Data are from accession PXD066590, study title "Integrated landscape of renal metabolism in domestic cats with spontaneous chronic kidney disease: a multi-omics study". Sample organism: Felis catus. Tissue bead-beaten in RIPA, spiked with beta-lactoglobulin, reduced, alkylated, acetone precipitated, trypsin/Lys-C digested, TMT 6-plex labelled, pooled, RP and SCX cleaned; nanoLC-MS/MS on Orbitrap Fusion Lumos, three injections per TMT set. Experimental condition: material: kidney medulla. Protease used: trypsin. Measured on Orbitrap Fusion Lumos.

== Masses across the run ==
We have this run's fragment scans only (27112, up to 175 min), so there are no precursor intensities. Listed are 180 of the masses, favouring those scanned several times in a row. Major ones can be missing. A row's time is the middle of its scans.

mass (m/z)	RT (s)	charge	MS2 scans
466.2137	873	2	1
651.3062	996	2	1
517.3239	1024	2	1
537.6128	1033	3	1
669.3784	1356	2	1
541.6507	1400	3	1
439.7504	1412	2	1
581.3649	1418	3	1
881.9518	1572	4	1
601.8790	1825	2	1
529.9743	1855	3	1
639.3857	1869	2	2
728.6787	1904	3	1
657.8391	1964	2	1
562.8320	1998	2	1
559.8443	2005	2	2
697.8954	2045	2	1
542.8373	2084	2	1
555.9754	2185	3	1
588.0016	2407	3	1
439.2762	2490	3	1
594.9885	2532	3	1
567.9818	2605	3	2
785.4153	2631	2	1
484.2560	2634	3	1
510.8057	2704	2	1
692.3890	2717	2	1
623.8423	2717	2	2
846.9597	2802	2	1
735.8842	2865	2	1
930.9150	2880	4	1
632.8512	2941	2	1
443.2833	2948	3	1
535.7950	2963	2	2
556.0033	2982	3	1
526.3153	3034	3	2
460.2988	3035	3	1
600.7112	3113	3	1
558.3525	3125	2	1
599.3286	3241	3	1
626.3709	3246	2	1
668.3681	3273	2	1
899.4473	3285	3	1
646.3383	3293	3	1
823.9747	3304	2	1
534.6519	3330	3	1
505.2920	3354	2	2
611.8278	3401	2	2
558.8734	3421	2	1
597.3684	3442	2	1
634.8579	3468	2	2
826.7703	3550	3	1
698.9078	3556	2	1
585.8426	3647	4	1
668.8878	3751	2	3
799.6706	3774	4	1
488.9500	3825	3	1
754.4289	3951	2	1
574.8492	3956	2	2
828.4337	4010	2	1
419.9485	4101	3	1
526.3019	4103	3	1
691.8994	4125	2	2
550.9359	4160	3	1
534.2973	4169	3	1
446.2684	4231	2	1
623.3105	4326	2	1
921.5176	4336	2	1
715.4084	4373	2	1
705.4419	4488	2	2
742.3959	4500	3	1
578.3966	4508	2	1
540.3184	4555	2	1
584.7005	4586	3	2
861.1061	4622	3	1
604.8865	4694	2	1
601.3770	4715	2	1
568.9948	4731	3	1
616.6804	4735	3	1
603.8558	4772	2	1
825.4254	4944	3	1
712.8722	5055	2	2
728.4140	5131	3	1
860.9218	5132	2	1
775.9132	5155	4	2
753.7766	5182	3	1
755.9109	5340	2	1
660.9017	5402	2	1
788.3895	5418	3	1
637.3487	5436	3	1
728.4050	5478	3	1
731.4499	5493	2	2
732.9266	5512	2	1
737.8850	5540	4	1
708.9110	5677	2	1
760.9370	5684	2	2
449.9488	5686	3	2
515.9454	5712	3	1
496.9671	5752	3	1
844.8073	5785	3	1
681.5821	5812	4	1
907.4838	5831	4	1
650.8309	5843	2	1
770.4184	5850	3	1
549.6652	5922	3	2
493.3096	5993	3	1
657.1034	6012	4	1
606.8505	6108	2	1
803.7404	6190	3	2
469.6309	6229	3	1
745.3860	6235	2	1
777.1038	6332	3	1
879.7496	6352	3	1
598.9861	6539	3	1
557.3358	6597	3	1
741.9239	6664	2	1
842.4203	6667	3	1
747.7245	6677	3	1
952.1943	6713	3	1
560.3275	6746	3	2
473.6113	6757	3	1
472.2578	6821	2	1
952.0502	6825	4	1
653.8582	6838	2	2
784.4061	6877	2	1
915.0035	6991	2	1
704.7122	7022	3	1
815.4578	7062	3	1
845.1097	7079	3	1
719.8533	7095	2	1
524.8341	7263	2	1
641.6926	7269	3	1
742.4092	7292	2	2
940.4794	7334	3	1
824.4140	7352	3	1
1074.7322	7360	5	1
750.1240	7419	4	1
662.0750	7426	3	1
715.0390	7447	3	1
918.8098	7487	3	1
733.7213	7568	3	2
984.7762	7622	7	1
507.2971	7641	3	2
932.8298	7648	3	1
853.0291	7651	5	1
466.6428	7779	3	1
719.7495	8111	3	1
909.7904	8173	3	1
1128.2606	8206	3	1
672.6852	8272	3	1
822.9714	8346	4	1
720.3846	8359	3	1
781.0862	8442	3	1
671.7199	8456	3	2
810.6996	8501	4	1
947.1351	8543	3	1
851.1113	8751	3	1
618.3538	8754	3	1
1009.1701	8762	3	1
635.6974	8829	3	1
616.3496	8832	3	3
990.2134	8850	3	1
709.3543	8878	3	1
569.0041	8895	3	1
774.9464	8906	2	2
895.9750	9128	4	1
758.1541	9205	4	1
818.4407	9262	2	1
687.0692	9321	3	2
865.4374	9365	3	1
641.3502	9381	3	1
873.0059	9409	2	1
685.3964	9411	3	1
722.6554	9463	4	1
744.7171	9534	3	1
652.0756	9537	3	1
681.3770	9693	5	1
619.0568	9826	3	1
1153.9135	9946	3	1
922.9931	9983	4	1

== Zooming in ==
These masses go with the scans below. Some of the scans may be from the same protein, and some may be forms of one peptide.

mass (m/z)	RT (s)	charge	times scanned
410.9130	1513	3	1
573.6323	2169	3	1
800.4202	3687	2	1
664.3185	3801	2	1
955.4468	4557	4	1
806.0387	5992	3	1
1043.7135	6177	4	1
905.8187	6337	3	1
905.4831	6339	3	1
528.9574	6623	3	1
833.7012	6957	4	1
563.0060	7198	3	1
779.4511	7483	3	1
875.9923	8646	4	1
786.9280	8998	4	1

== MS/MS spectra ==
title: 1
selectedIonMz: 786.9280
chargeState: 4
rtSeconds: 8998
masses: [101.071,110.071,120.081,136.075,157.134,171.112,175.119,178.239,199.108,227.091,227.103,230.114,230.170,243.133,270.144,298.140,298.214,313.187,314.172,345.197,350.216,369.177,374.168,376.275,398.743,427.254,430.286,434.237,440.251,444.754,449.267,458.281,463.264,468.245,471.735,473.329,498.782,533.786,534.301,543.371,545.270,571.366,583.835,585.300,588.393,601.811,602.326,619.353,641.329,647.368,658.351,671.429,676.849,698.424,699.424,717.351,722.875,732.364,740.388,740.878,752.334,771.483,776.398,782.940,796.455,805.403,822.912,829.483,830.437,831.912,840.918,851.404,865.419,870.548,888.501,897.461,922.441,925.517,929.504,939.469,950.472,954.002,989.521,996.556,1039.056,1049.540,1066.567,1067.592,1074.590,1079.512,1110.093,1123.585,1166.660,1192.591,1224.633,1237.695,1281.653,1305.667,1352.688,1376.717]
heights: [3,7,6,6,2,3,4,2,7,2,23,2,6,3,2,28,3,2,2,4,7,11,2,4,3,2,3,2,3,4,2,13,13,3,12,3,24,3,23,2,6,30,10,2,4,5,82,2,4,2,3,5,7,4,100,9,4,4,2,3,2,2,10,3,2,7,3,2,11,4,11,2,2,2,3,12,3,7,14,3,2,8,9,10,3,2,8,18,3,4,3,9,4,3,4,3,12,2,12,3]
Sequence: (tmt)-DLLQPEAAVALLEAQAGTGHVIDPATSAR as its M+1 isotope
P(correct): 99%
Protein: Plectin (PYGM, A0ABI7VTX6)
Fragment annotation: 101.071 = immonium Q, 110.071 = immonium H, 171.112 = internal-AV, 175.119 = y1, 199.108 = internal-PE-CO, 227.103 = internal-PE, 230.114 = internal-AGT, 230.170 = intact tag, 243.133 = internal-LE, 270.144 = internal-PAT, 298.140 = internal-PEA, 298.214 = internal-ALL, 313.187 = internal-AAVA, 314.172 = internal-LEA, 345.197 = b1, 350.216 = internal-HVI, 369.177 = internal-PEAA, 427.254 = internal-ALLE, 430.286 = a2, 434.237 = y4, 458.281 = b2, 468.245 = internal-LQPE, 533.786 = y10^2, 543.371 = a3, 571.366 = b3, 585.300 = y6-NH3, 602.326 = y6, 641.329 = y13^2, 671.429 = a4, 676.849 = y14^2, 699.424 = b4, 717.351 = y7, 732.364 = y15-NH3^2, 740.878 = y15^2, 776.398 = y16^2, 830.437 = y8, 831.912 = y17-H2O^2, 840.918 = y17^2, 897.461 = y18^2, 925.517 = b6, 929.504 = y9, 954.002 = y19^2, 989.521 = y20^2, 996.556 = b7, 1039.056 = y21^2, 1049.540 = y10-NH3, 1066.567 = y10, 1067.592 = b8, 1110.093 = y23^2, 1123.585 = y11, 1166.660 = b9, 1224.633 = y12, 1237.695 = b10, 1281.653 = y13, 1352.688 = y14

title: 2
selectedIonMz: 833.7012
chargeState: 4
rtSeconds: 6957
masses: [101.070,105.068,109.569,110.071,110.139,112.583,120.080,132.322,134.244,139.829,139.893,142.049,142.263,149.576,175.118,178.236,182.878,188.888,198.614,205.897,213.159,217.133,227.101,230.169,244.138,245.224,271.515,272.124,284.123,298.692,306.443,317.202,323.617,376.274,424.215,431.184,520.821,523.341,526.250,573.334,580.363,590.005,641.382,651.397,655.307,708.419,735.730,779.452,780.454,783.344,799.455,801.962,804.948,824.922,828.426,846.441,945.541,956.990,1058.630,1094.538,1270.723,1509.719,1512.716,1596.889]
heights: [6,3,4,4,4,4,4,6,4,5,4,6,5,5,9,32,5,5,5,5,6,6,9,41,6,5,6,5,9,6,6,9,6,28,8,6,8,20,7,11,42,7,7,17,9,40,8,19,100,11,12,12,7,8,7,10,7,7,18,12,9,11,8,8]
Sequence: TSTVAQK(tmt)LPDVQVPEGELQESSAGAGFK(tmt)
P(correct): 90%
Protein: PDZ domain-containing protein (ALPK3, A0ABI7XKR1)
Fragment annotation: 101.070 = immonium Q, 120.080 = immonium F, 230.169 = intact tag, 272.124 = b3-H2O, 284.123 = internal-PEG, 376.274 = y1, 520.821 = b8-H2O^2, 523.341 = y2, 526.250 = internal-PEGEL, 580.363 = y3, 651.397 = y4, 708.419 = y5, 779.452 = y6, 945.541 = b7, 1058.630 = b8, 1270.723 = b10, 1596.889 = b13

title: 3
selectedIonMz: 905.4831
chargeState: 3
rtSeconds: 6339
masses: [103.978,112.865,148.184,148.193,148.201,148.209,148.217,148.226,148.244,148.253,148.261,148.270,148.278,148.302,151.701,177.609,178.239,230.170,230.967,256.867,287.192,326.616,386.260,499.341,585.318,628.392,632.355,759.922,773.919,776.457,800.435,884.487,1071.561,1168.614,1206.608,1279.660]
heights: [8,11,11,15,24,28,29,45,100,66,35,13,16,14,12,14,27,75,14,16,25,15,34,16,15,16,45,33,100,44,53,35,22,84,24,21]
Sequence: (tmt)-GVLEGDGC(cam)ATK(tmt)PPGLGDMVVQR
P(correct): 90%
Protein: PBX homeobox interacting protein 1 (PBXIP1, A0ABI7YV30)
Fragment annotation: 230.170 = intact tag, 287.192 = b1, 386.260 = b2, 499.341 = b3, 628.392 = b4, 632.355 = y5, 773.919 = b11^2, 800.435 = b6, 1071.561 = y10, 1168.614 = y11

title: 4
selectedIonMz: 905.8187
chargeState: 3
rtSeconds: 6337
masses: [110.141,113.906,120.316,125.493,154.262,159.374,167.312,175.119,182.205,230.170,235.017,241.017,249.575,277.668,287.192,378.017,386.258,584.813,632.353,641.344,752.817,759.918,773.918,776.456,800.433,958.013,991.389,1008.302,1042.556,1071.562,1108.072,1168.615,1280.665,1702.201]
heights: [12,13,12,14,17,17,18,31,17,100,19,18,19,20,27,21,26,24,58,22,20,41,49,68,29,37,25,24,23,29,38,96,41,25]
Sequence: (tmt)-GVLEGDGC(cam)ATK(tmt)PPGLGDMVVQR as its M+1 isotope
P(correct): 90%
Protein: PBX homeobox interacting protein 1 (PBXIP1, A0ABI7YV30)
Fragment annotation: 175.119 = y1, 230.170 = intact tag, 287.192 = b1, 386.258 = b2, 584.813 = y11^2, 632.353 = y5, 773.918 = b11^2, 800.433 = b6, 958.013 = y16^2, 1071.562 = y10, 1168.615 = y11

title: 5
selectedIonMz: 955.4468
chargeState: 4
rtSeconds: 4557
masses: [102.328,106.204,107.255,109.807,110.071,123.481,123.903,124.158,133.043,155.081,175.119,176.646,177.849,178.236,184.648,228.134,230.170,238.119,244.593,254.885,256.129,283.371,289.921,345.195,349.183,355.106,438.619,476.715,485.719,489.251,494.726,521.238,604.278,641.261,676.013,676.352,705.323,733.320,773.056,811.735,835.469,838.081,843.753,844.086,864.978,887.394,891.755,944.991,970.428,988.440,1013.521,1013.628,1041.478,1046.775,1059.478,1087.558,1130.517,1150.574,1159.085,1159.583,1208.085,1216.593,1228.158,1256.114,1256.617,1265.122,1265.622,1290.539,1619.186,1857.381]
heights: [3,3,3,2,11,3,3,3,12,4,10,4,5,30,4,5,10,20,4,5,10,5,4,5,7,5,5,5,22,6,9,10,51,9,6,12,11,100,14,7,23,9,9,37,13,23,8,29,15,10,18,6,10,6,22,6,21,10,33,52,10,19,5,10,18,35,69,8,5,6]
Sequence: (tmt)-DGSDEPGTAAC(cam)PN(deam)GSFHC(cam)TNTGYK(tmt)PLYISSR
P(correct): 40%
Protein: Glucosidase 2 subunit beta (PRKCSH, A0ABI7ZR54), if the peptide is right
Fragment annotation: 110.071 = immonium H, 133.043 = immonium C(cam), 155.081 = internal-PG, 175.119 = y1, 230.170 = intact tag, 238.119 = internal-PGT-H2O, 256.129 = internal-PGT, 345.195 = b1, 349.183 = y3, 489.251 = b3, 604.278 = b4, 676.013 = y15^3, 676.352 = y15^3 isotope, 705.323 = a5, 733.320 = b5, 773.056 = y18^3, 835.469 = y7, 843.753 = y20^3, 864.978 = y13^2, 887.394 = b7, 944.991 = y14^2, 970.428 = b8-H2O, 988.440 = b8, 1013.521 = y15^2, 1059.478 = b9, 1130.517 = b10, 1150.574 = y18-NH3^2, 1159.085 = y18^2, 1159.583 = y18^2 isotope, 1208.085 = y19-NH3^2, 1216.593 = y19^2, 1256.114 = y20-H2O^2, 1256.617 = y20-NH3^2, 1265.122 = y20^2, 1265.622 = y20^2 isotope, 1290.539 = b11

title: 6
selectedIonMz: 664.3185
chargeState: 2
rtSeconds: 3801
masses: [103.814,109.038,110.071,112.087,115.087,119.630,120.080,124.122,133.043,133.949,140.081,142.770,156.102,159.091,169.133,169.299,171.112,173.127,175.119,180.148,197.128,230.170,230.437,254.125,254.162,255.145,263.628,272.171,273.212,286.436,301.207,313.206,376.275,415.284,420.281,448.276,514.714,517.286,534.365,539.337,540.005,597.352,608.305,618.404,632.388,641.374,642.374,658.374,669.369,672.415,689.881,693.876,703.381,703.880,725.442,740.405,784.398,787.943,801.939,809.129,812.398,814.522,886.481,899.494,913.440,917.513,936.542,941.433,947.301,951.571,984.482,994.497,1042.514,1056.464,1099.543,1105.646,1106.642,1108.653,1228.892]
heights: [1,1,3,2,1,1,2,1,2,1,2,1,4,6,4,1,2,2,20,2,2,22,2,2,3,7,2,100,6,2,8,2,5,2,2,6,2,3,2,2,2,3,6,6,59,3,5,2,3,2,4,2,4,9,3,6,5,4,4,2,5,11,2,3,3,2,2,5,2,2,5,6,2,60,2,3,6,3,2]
Sequence: (tmt)-AFC(cam)GFEDPR
P(correct): 99%
Protein: Plectin (PYGM, A0ABI7VTX6)
Fragment annotation: 112.087 = immonium R-NH3, 120.080 = immonium F, 133.043 = immonium C(cam), 175.119 = y1, 230.170 = intact tag, 254.162 = y2-H2O, 255.145 = y2-NH3, 272.171 = y2, 273.212 = a1, 301.207 = b1, 420.281 = a2, 448.276 = b2, 608.305 = b3, 784.398 = a5, 812.398 = b5, 913.440 = a6, 941.433 = b6, 1056.464 = b7

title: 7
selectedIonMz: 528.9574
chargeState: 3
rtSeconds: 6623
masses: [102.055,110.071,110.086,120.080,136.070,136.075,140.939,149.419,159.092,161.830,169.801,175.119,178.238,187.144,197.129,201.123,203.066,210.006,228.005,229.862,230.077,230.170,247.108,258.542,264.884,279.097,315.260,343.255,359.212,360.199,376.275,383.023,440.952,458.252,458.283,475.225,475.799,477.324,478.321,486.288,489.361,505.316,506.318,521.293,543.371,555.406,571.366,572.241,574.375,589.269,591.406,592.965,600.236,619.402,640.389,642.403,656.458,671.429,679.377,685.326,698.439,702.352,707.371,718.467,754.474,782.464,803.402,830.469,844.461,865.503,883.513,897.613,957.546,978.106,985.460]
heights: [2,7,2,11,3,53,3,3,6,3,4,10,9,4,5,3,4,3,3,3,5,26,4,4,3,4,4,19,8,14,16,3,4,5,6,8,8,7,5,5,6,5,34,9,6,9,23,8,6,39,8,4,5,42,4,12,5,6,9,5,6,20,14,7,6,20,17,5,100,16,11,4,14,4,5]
Sequence: (tmt)-IYLYTLNDNAR
P(correct): 99%
Protein: Fibronectin (FN1, A0ABI7ZSN8)
Fragment annotation: 136.075 = immonium Y, 175.119 = y1, 230.077 = internal-ND, 230.170 = intact tag, 315.260 = a1, 343.255 = b1, 360.199 = y3, 475.225 = y4, 478.321 = a2, 506.318 = b2, 572.241 = y5-NH3, 589.269 = y5, 591.406 = a3, 619.402 = b3, 685.326 = y6-NH3, 702.352 = y6, 754.474 = a4, 782.464 = b4, 803.402 = y7, 865.503 = b5-H2O, 883.513 = b5

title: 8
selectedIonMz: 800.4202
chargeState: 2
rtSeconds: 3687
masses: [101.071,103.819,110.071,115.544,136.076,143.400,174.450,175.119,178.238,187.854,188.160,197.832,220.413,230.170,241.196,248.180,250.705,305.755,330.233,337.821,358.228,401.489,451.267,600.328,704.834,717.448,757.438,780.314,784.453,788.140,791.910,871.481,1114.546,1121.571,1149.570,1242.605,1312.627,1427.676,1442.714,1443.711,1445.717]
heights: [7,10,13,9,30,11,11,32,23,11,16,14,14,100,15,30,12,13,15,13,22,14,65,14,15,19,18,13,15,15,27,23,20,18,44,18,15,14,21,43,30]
Sequence: (tmt)-QQNLASYDYIR
P(correct): 99%
Protein: Plectin (PYGM, A0ABI7VTX6)
Fragment annotation: 101.071 = immonium Q, 136.076 = immonium Y, 175.119 = y1, 230.170 = intact tag, 330.233 = a1, 358.228 = b1, 451.267 = y3, 600.328 = b3, 784.453 = b5, 791.910 = precursor-NH3^2, 871.481 = b6, 1114.546 = y9, 1121.571 = a8, 1149.570 = b8, 1242.605 = y10, 1312.627 = b9

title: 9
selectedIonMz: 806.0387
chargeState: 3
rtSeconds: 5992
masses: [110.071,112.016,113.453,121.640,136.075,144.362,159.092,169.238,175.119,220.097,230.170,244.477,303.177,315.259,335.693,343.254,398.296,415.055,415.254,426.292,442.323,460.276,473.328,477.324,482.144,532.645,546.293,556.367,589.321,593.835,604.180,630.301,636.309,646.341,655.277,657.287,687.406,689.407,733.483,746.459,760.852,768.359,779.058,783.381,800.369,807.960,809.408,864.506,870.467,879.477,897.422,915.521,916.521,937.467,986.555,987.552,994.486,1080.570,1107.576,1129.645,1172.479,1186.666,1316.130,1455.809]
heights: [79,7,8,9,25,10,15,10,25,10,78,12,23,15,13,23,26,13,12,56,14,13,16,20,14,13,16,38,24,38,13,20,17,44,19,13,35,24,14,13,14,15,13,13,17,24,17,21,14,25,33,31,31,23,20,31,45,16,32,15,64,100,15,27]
Sequence: (tmt)-MVEGYQGLHC(cam)DNFTSSWR
P(correct): 99%
Protein: Plectin (PYGM, A0ABI7VTX6)
Fragment annotation: 110.071 = immonium H, 136.075 = immonium Y, 159.092 = immonium W, 175.119 = y1, 230.170 = intact tag, 460.276 = b2, 589.321 = b3, 636.309 = y5, 646.341 = b4, 655.277 = y10^2, 783.381 = y6, 800.369 = precursor-NH3^3, 809.408 = b5, 897.422 = y7, 937.467 = b6, 994.486 = b7, 1107.576 = b8, 1172.479 = y9

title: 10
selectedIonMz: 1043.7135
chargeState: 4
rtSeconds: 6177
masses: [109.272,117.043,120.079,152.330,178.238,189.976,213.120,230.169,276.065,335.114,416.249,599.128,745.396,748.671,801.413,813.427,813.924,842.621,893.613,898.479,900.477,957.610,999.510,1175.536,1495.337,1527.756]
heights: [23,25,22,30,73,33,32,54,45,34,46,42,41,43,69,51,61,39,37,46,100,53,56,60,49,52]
Sequence: (tmt)-WVNDGVC(cam)DC(cam)C(cam)DGTDEYNSGIVC(cam)ENTC(cam)K(tmt)EK(tmt)
P(correct): 60%
Protein: Glucosidase 2 subunit beta (PRKCSH, A0ABI7ZR54), if the peptide is right
Fragment annotation: 230.169 = intact tag, 416.249 = b1, 801.413 = b5, 813.427 = y9^2, 813.924 = y9^2 isotope, 898.479 = y11^2, 900.477 = b6, 1175.536 = b8

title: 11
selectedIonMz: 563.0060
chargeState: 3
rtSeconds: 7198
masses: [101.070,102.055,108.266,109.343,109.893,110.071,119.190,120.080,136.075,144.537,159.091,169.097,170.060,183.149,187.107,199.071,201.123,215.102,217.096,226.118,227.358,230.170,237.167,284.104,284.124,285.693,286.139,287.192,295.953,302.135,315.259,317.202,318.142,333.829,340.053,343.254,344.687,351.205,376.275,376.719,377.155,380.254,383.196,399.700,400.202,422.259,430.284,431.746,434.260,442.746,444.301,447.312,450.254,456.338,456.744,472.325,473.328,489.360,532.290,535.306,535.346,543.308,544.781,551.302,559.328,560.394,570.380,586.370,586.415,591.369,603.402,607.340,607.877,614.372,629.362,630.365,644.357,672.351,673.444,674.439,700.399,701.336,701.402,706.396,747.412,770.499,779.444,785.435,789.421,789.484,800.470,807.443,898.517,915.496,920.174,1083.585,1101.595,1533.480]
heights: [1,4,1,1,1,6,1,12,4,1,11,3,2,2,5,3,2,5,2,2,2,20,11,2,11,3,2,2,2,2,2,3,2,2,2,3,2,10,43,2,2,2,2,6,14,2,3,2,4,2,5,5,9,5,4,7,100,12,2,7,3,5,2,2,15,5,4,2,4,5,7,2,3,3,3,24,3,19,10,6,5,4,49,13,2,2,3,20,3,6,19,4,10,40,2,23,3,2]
Sequence: (tmt)-SLEAAVDVSLPK(tmt)
P(correct): 99%
Protein: PDZ domain-containing protein (ALPK3, A0ABI7XKR1)
Fragment annotation: 102.055 = immonium E, 169.097 = internal-VS-H2O, 187.107 = internal-VS, 201.123 = internal-SL, 215.102 = internal-VD, 230.170 = intact tag, 237.167 = y2^2, 284.124 = internal-DVS-H2O, 286.139 = internal-AVD, 302.135 = internal-DVS, 317.202 = b1, 376.275 = y1, 430.284 = b2, 473.328 = y2, 559.328 = b3, 586.415 = y3, 629.362 = y10^2, 630.365 = b4, 673.444 = y4, 701.402 = b5, 800.470 = b6, 915.496 = b7, 1083.585 = b9-H2O, 1101.595 = b9

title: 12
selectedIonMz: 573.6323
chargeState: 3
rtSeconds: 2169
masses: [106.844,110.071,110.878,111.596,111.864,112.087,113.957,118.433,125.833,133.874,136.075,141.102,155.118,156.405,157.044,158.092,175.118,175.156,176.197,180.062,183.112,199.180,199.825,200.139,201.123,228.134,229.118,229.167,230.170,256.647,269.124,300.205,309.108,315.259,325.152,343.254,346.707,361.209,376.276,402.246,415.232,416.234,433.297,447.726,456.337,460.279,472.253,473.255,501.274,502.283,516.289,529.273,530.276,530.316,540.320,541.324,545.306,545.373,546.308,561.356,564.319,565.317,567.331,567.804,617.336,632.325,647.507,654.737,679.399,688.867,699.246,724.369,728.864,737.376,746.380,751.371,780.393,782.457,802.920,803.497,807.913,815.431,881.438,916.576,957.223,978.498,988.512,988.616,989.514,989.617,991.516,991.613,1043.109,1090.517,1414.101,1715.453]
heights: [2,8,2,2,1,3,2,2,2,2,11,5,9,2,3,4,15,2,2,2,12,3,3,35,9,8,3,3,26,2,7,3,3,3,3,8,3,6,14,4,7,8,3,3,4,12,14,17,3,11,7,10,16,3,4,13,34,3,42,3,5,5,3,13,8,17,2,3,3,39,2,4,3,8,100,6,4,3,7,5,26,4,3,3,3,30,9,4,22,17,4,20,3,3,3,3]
Sequence: (tmt)-EGGGEGRAGGGGGSQVR as its M+2 isotope
P(correct): 70%
Protein: Plectin (PYGM, A0ABI7VTX6), if the peptide is right
Fragment annotation: 112.087 = immonium R-NH3, 158.092 = y1-NH3, 175.118 = y1, 230.170 = intact tag, 402.246 = y3, 416.234 = b2, 472.253 = y4-NH3, 473.255 = b3, 502.283 = a4, 530.276 = b4

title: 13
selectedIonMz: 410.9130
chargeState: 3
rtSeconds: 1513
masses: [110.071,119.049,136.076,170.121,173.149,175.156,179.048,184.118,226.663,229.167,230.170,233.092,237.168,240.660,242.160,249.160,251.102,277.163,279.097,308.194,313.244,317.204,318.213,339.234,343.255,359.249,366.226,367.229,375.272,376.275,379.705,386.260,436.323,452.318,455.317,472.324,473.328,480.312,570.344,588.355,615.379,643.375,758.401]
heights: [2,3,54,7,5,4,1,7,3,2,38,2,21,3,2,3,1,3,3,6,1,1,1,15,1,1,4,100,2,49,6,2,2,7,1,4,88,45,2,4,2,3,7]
Sequence: (tmt)-EGARDPK(tmt)
P(correct): 30%
Protein: Death inducer-obliterator 1 (DIDO1, A0ABI7WEB2), if the peptide is right
Fragment annotation: 230.170 = intact tag, 237.168 = y2^2, 359.249 = y1-NH3, 376.275 = y1, 379.705 = b5^2, 455.317 = y2-H2O, 473.328 = y2, 570.344 = y3-H2O, 588.355 = y3, 615.379 = a4, 643.375 = b4, 758.401 = b5

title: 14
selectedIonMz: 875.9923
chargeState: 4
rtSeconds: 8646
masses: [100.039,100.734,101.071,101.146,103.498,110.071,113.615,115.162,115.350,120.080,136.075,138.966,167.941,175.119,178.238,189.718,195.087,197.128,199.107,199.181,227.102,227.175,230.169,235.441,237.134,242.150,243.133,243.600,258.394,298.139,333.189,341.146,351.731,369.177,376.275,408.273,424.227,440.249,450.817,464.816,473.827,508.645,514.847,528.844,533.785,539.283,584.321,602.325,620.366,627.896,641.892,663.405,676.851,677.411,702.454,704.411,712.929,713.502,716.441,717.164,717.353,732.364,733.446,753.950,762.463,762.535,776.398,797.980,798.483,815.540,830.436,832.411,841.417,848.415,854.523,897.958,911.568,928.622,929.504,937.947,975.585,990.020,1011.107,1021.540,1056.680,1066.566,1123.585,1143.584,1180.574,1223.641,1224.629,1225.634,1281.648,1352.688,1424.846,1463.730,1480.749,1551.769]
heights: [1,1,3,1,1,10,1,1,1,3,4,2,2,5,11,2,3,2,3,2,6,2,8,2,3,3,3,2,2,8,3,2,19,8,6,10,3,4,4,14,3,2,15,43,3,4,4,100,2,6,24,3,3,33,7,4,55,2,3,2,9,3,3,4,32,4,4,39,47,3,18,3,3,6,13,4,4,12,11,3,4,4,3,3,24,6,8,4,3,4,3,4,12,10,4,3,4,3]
Sequence: (tmt)-K(tmt)DLLQPEAAVALLEAQAGTGHVIDPATSAR
P(correct): 99%
Protein: Plectin (PYGM, A0ABI7VTX6)
Fragment annotation: 101.071 = immonium Q, 110.071 = immonium H, 175.119 = y1, 195.087 = internal-GH, 199.107 = internal-PE-CO, 199.181 = internal-LL-CO, 227.102 = internal-PE, 227.175 = internal-LL, 230.169 = intact tag, 237.134 = internal-HV, 242.150 = internal-LQ, 243.133 = internal-LE, 298.139 = internal-PEA, 333.189 = y3, 351.731 = b2^2, 369.177 = internal-PEAA, 408.273 = b3^2, 464.816 = b4^2, 528.844 = b5^2, 533.785 = y10^2, 539.283 = internal-PEAAVA, 602.325 = y6, 641.892 = b7^2, 676.851 = y14^2, 677.411 = b8^2, 702.454 = b2, 704.411 = b9-NH3^2, 712.929 = b9^2, 717.353 = y7, 732.364 = y15-NH3^2, 753.950 = b10-NH3^2, 762.463 = b10^2, 776.398 = y16^2, 797.980 = b11^2, 798.483 = b11^2 isotope, 815.540 = b3, 830.436 = y8, 832.411 = y17-NH3^2, 854.523 = b12^2, 928.622 = b4, 929.504 = y9, 975.585 = b14^2, 1011.107 = b15^2, 1056.680 = b5, 1066.566 = y10, 1123.585 = y11, 1224.629 = y12, 1281.648 = y13, 1352.688 = y14, 1424.846 = b9, 1463.730 = y15-NH3, 1480.749 = y15

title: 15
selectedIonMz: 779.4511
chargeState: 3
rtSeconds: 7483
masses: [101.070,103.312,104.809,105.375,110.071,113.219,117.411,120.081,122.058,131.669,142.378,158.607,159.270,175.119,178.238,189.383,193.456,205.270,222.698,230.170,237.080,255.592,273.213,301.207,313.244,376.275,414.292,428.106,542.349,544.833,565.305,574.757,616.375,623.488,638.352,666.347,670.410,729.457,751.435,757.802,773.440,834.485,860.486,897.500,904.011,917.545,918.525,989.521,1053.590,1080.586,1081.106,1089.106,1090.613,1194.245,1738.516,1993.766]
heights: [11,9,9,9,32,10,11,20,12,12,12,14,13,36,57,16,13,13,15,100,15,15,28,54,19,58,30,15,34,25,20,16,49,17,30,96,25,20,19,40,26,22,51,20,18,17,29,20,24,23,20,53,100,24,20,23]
Sequence: (tmt)-ALQQTFLSEK(tmt)DSLLQR as its M+1 isotope
P(correct): 99%
Protein: Plectin (PYGM, A0ABI7VTX6)
Fragment annotation: 101.070 = immonium Q, 120.081 = immonium F, 175.119 = y1, 230.170 = intact tag, 273.213 = a1, 301.207 = b1, 414.292 = b2, 542.349 = b3, 544.833 = y7^2, 616.375 = y5, 670.410 = b4, 773.440 = precursor-NH3^3, 860.486 = b11^2, 897.500 = y13^2, 904.011 = b12^2, 918.525 = b6, 1081.106 = b15^2

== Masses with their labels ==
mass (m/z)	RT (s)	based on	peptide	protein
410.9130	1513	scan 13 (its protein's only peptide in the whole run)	(tmt)-EGARDPK(tmt) (only a guess)	DIDO1, if the peptide is right (rests on one peptide)
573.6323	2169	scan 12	(tmt)-EGGGEGRAGGGGGSQVR as its M+2 isotope (uncertain)	PYGM, if the peptide is right
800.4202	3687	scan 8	(tmt)-QQNLASYDYIR	PYGM
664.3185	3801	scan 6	(tmt)-AFC(cam)GFEDPR	PYGM
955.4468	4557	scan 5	(tmt)-DGSDEPGTAAC(cam)PN(deam)GSFHC(cam)TNTGYK(tmt)PLYISSR (only a guess)	PRKCSH, if the peptide is right
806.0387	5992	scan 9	(tmt)-MVEGYQGLHC(cam)DNFTSSWR	PYGM
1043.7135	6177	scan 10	(tmt)-WVNDGVC(cam)DC(cam)C(cam)DGTDEYNSGIVC(cam)ENTC(cam)K(tmt)EK(tmt) (uncertain)	PRKCSH, if the peptide is right
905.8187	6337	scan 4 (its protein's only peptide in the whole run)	(tmt)-GVLEGDGC(cam)ATK(tmt)PPGLGDMVVQR as its M+1 isotope	PBXIP1 (rests on one peptide)
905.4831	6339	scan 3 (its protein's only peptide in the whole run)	(tmt)-GVLEGDGC(cam)ATK(tmt)PPGLGDMVVQR	PBXIP1 (rests on one peptide)
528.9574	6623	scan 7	(tmt)-IYLYTLNDNAR	FN1
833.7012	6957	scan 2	TSTVAQK(tmt)LPDVQVPEGELQESSAGAGFK(tmt)	ALPK3
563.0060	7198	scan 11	(tmt)-SLEAAVDVSLPK(tmt)	ALPK3
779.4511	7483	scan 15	(tmt)-ALQQTFLSEK(tmt)DSLLQR as its M+1 isotope	PYGM
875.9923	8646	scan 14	(tmt)-K(tmt)DLLQPEAAVALLEAQAGTGHVIDPATSAR	PYGM
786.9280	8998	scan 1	(tmt)-DLLQPEAAVALLEAQAGTGHVIDPATSAR as its M+1 isotope	PYGM

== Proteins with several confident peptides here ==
- Scans 1, 6, 8, 9, 14 and 15: 6 peptides of Plectin (PYGM, A0ABI7VTX6). These scans cover residues 560-577, 2876-2891, 3432-3461, 4020-4030 and 4741-4749 of its 4933 residues. Scan 12 may belong here too.
- Scans 2 and 11: 2 peptides of PDZ domain-containing protein (ALPK3, A0ABI7XKR1). These scans cover residues 1213-1240 and 1338-1349 of its 6246 residues.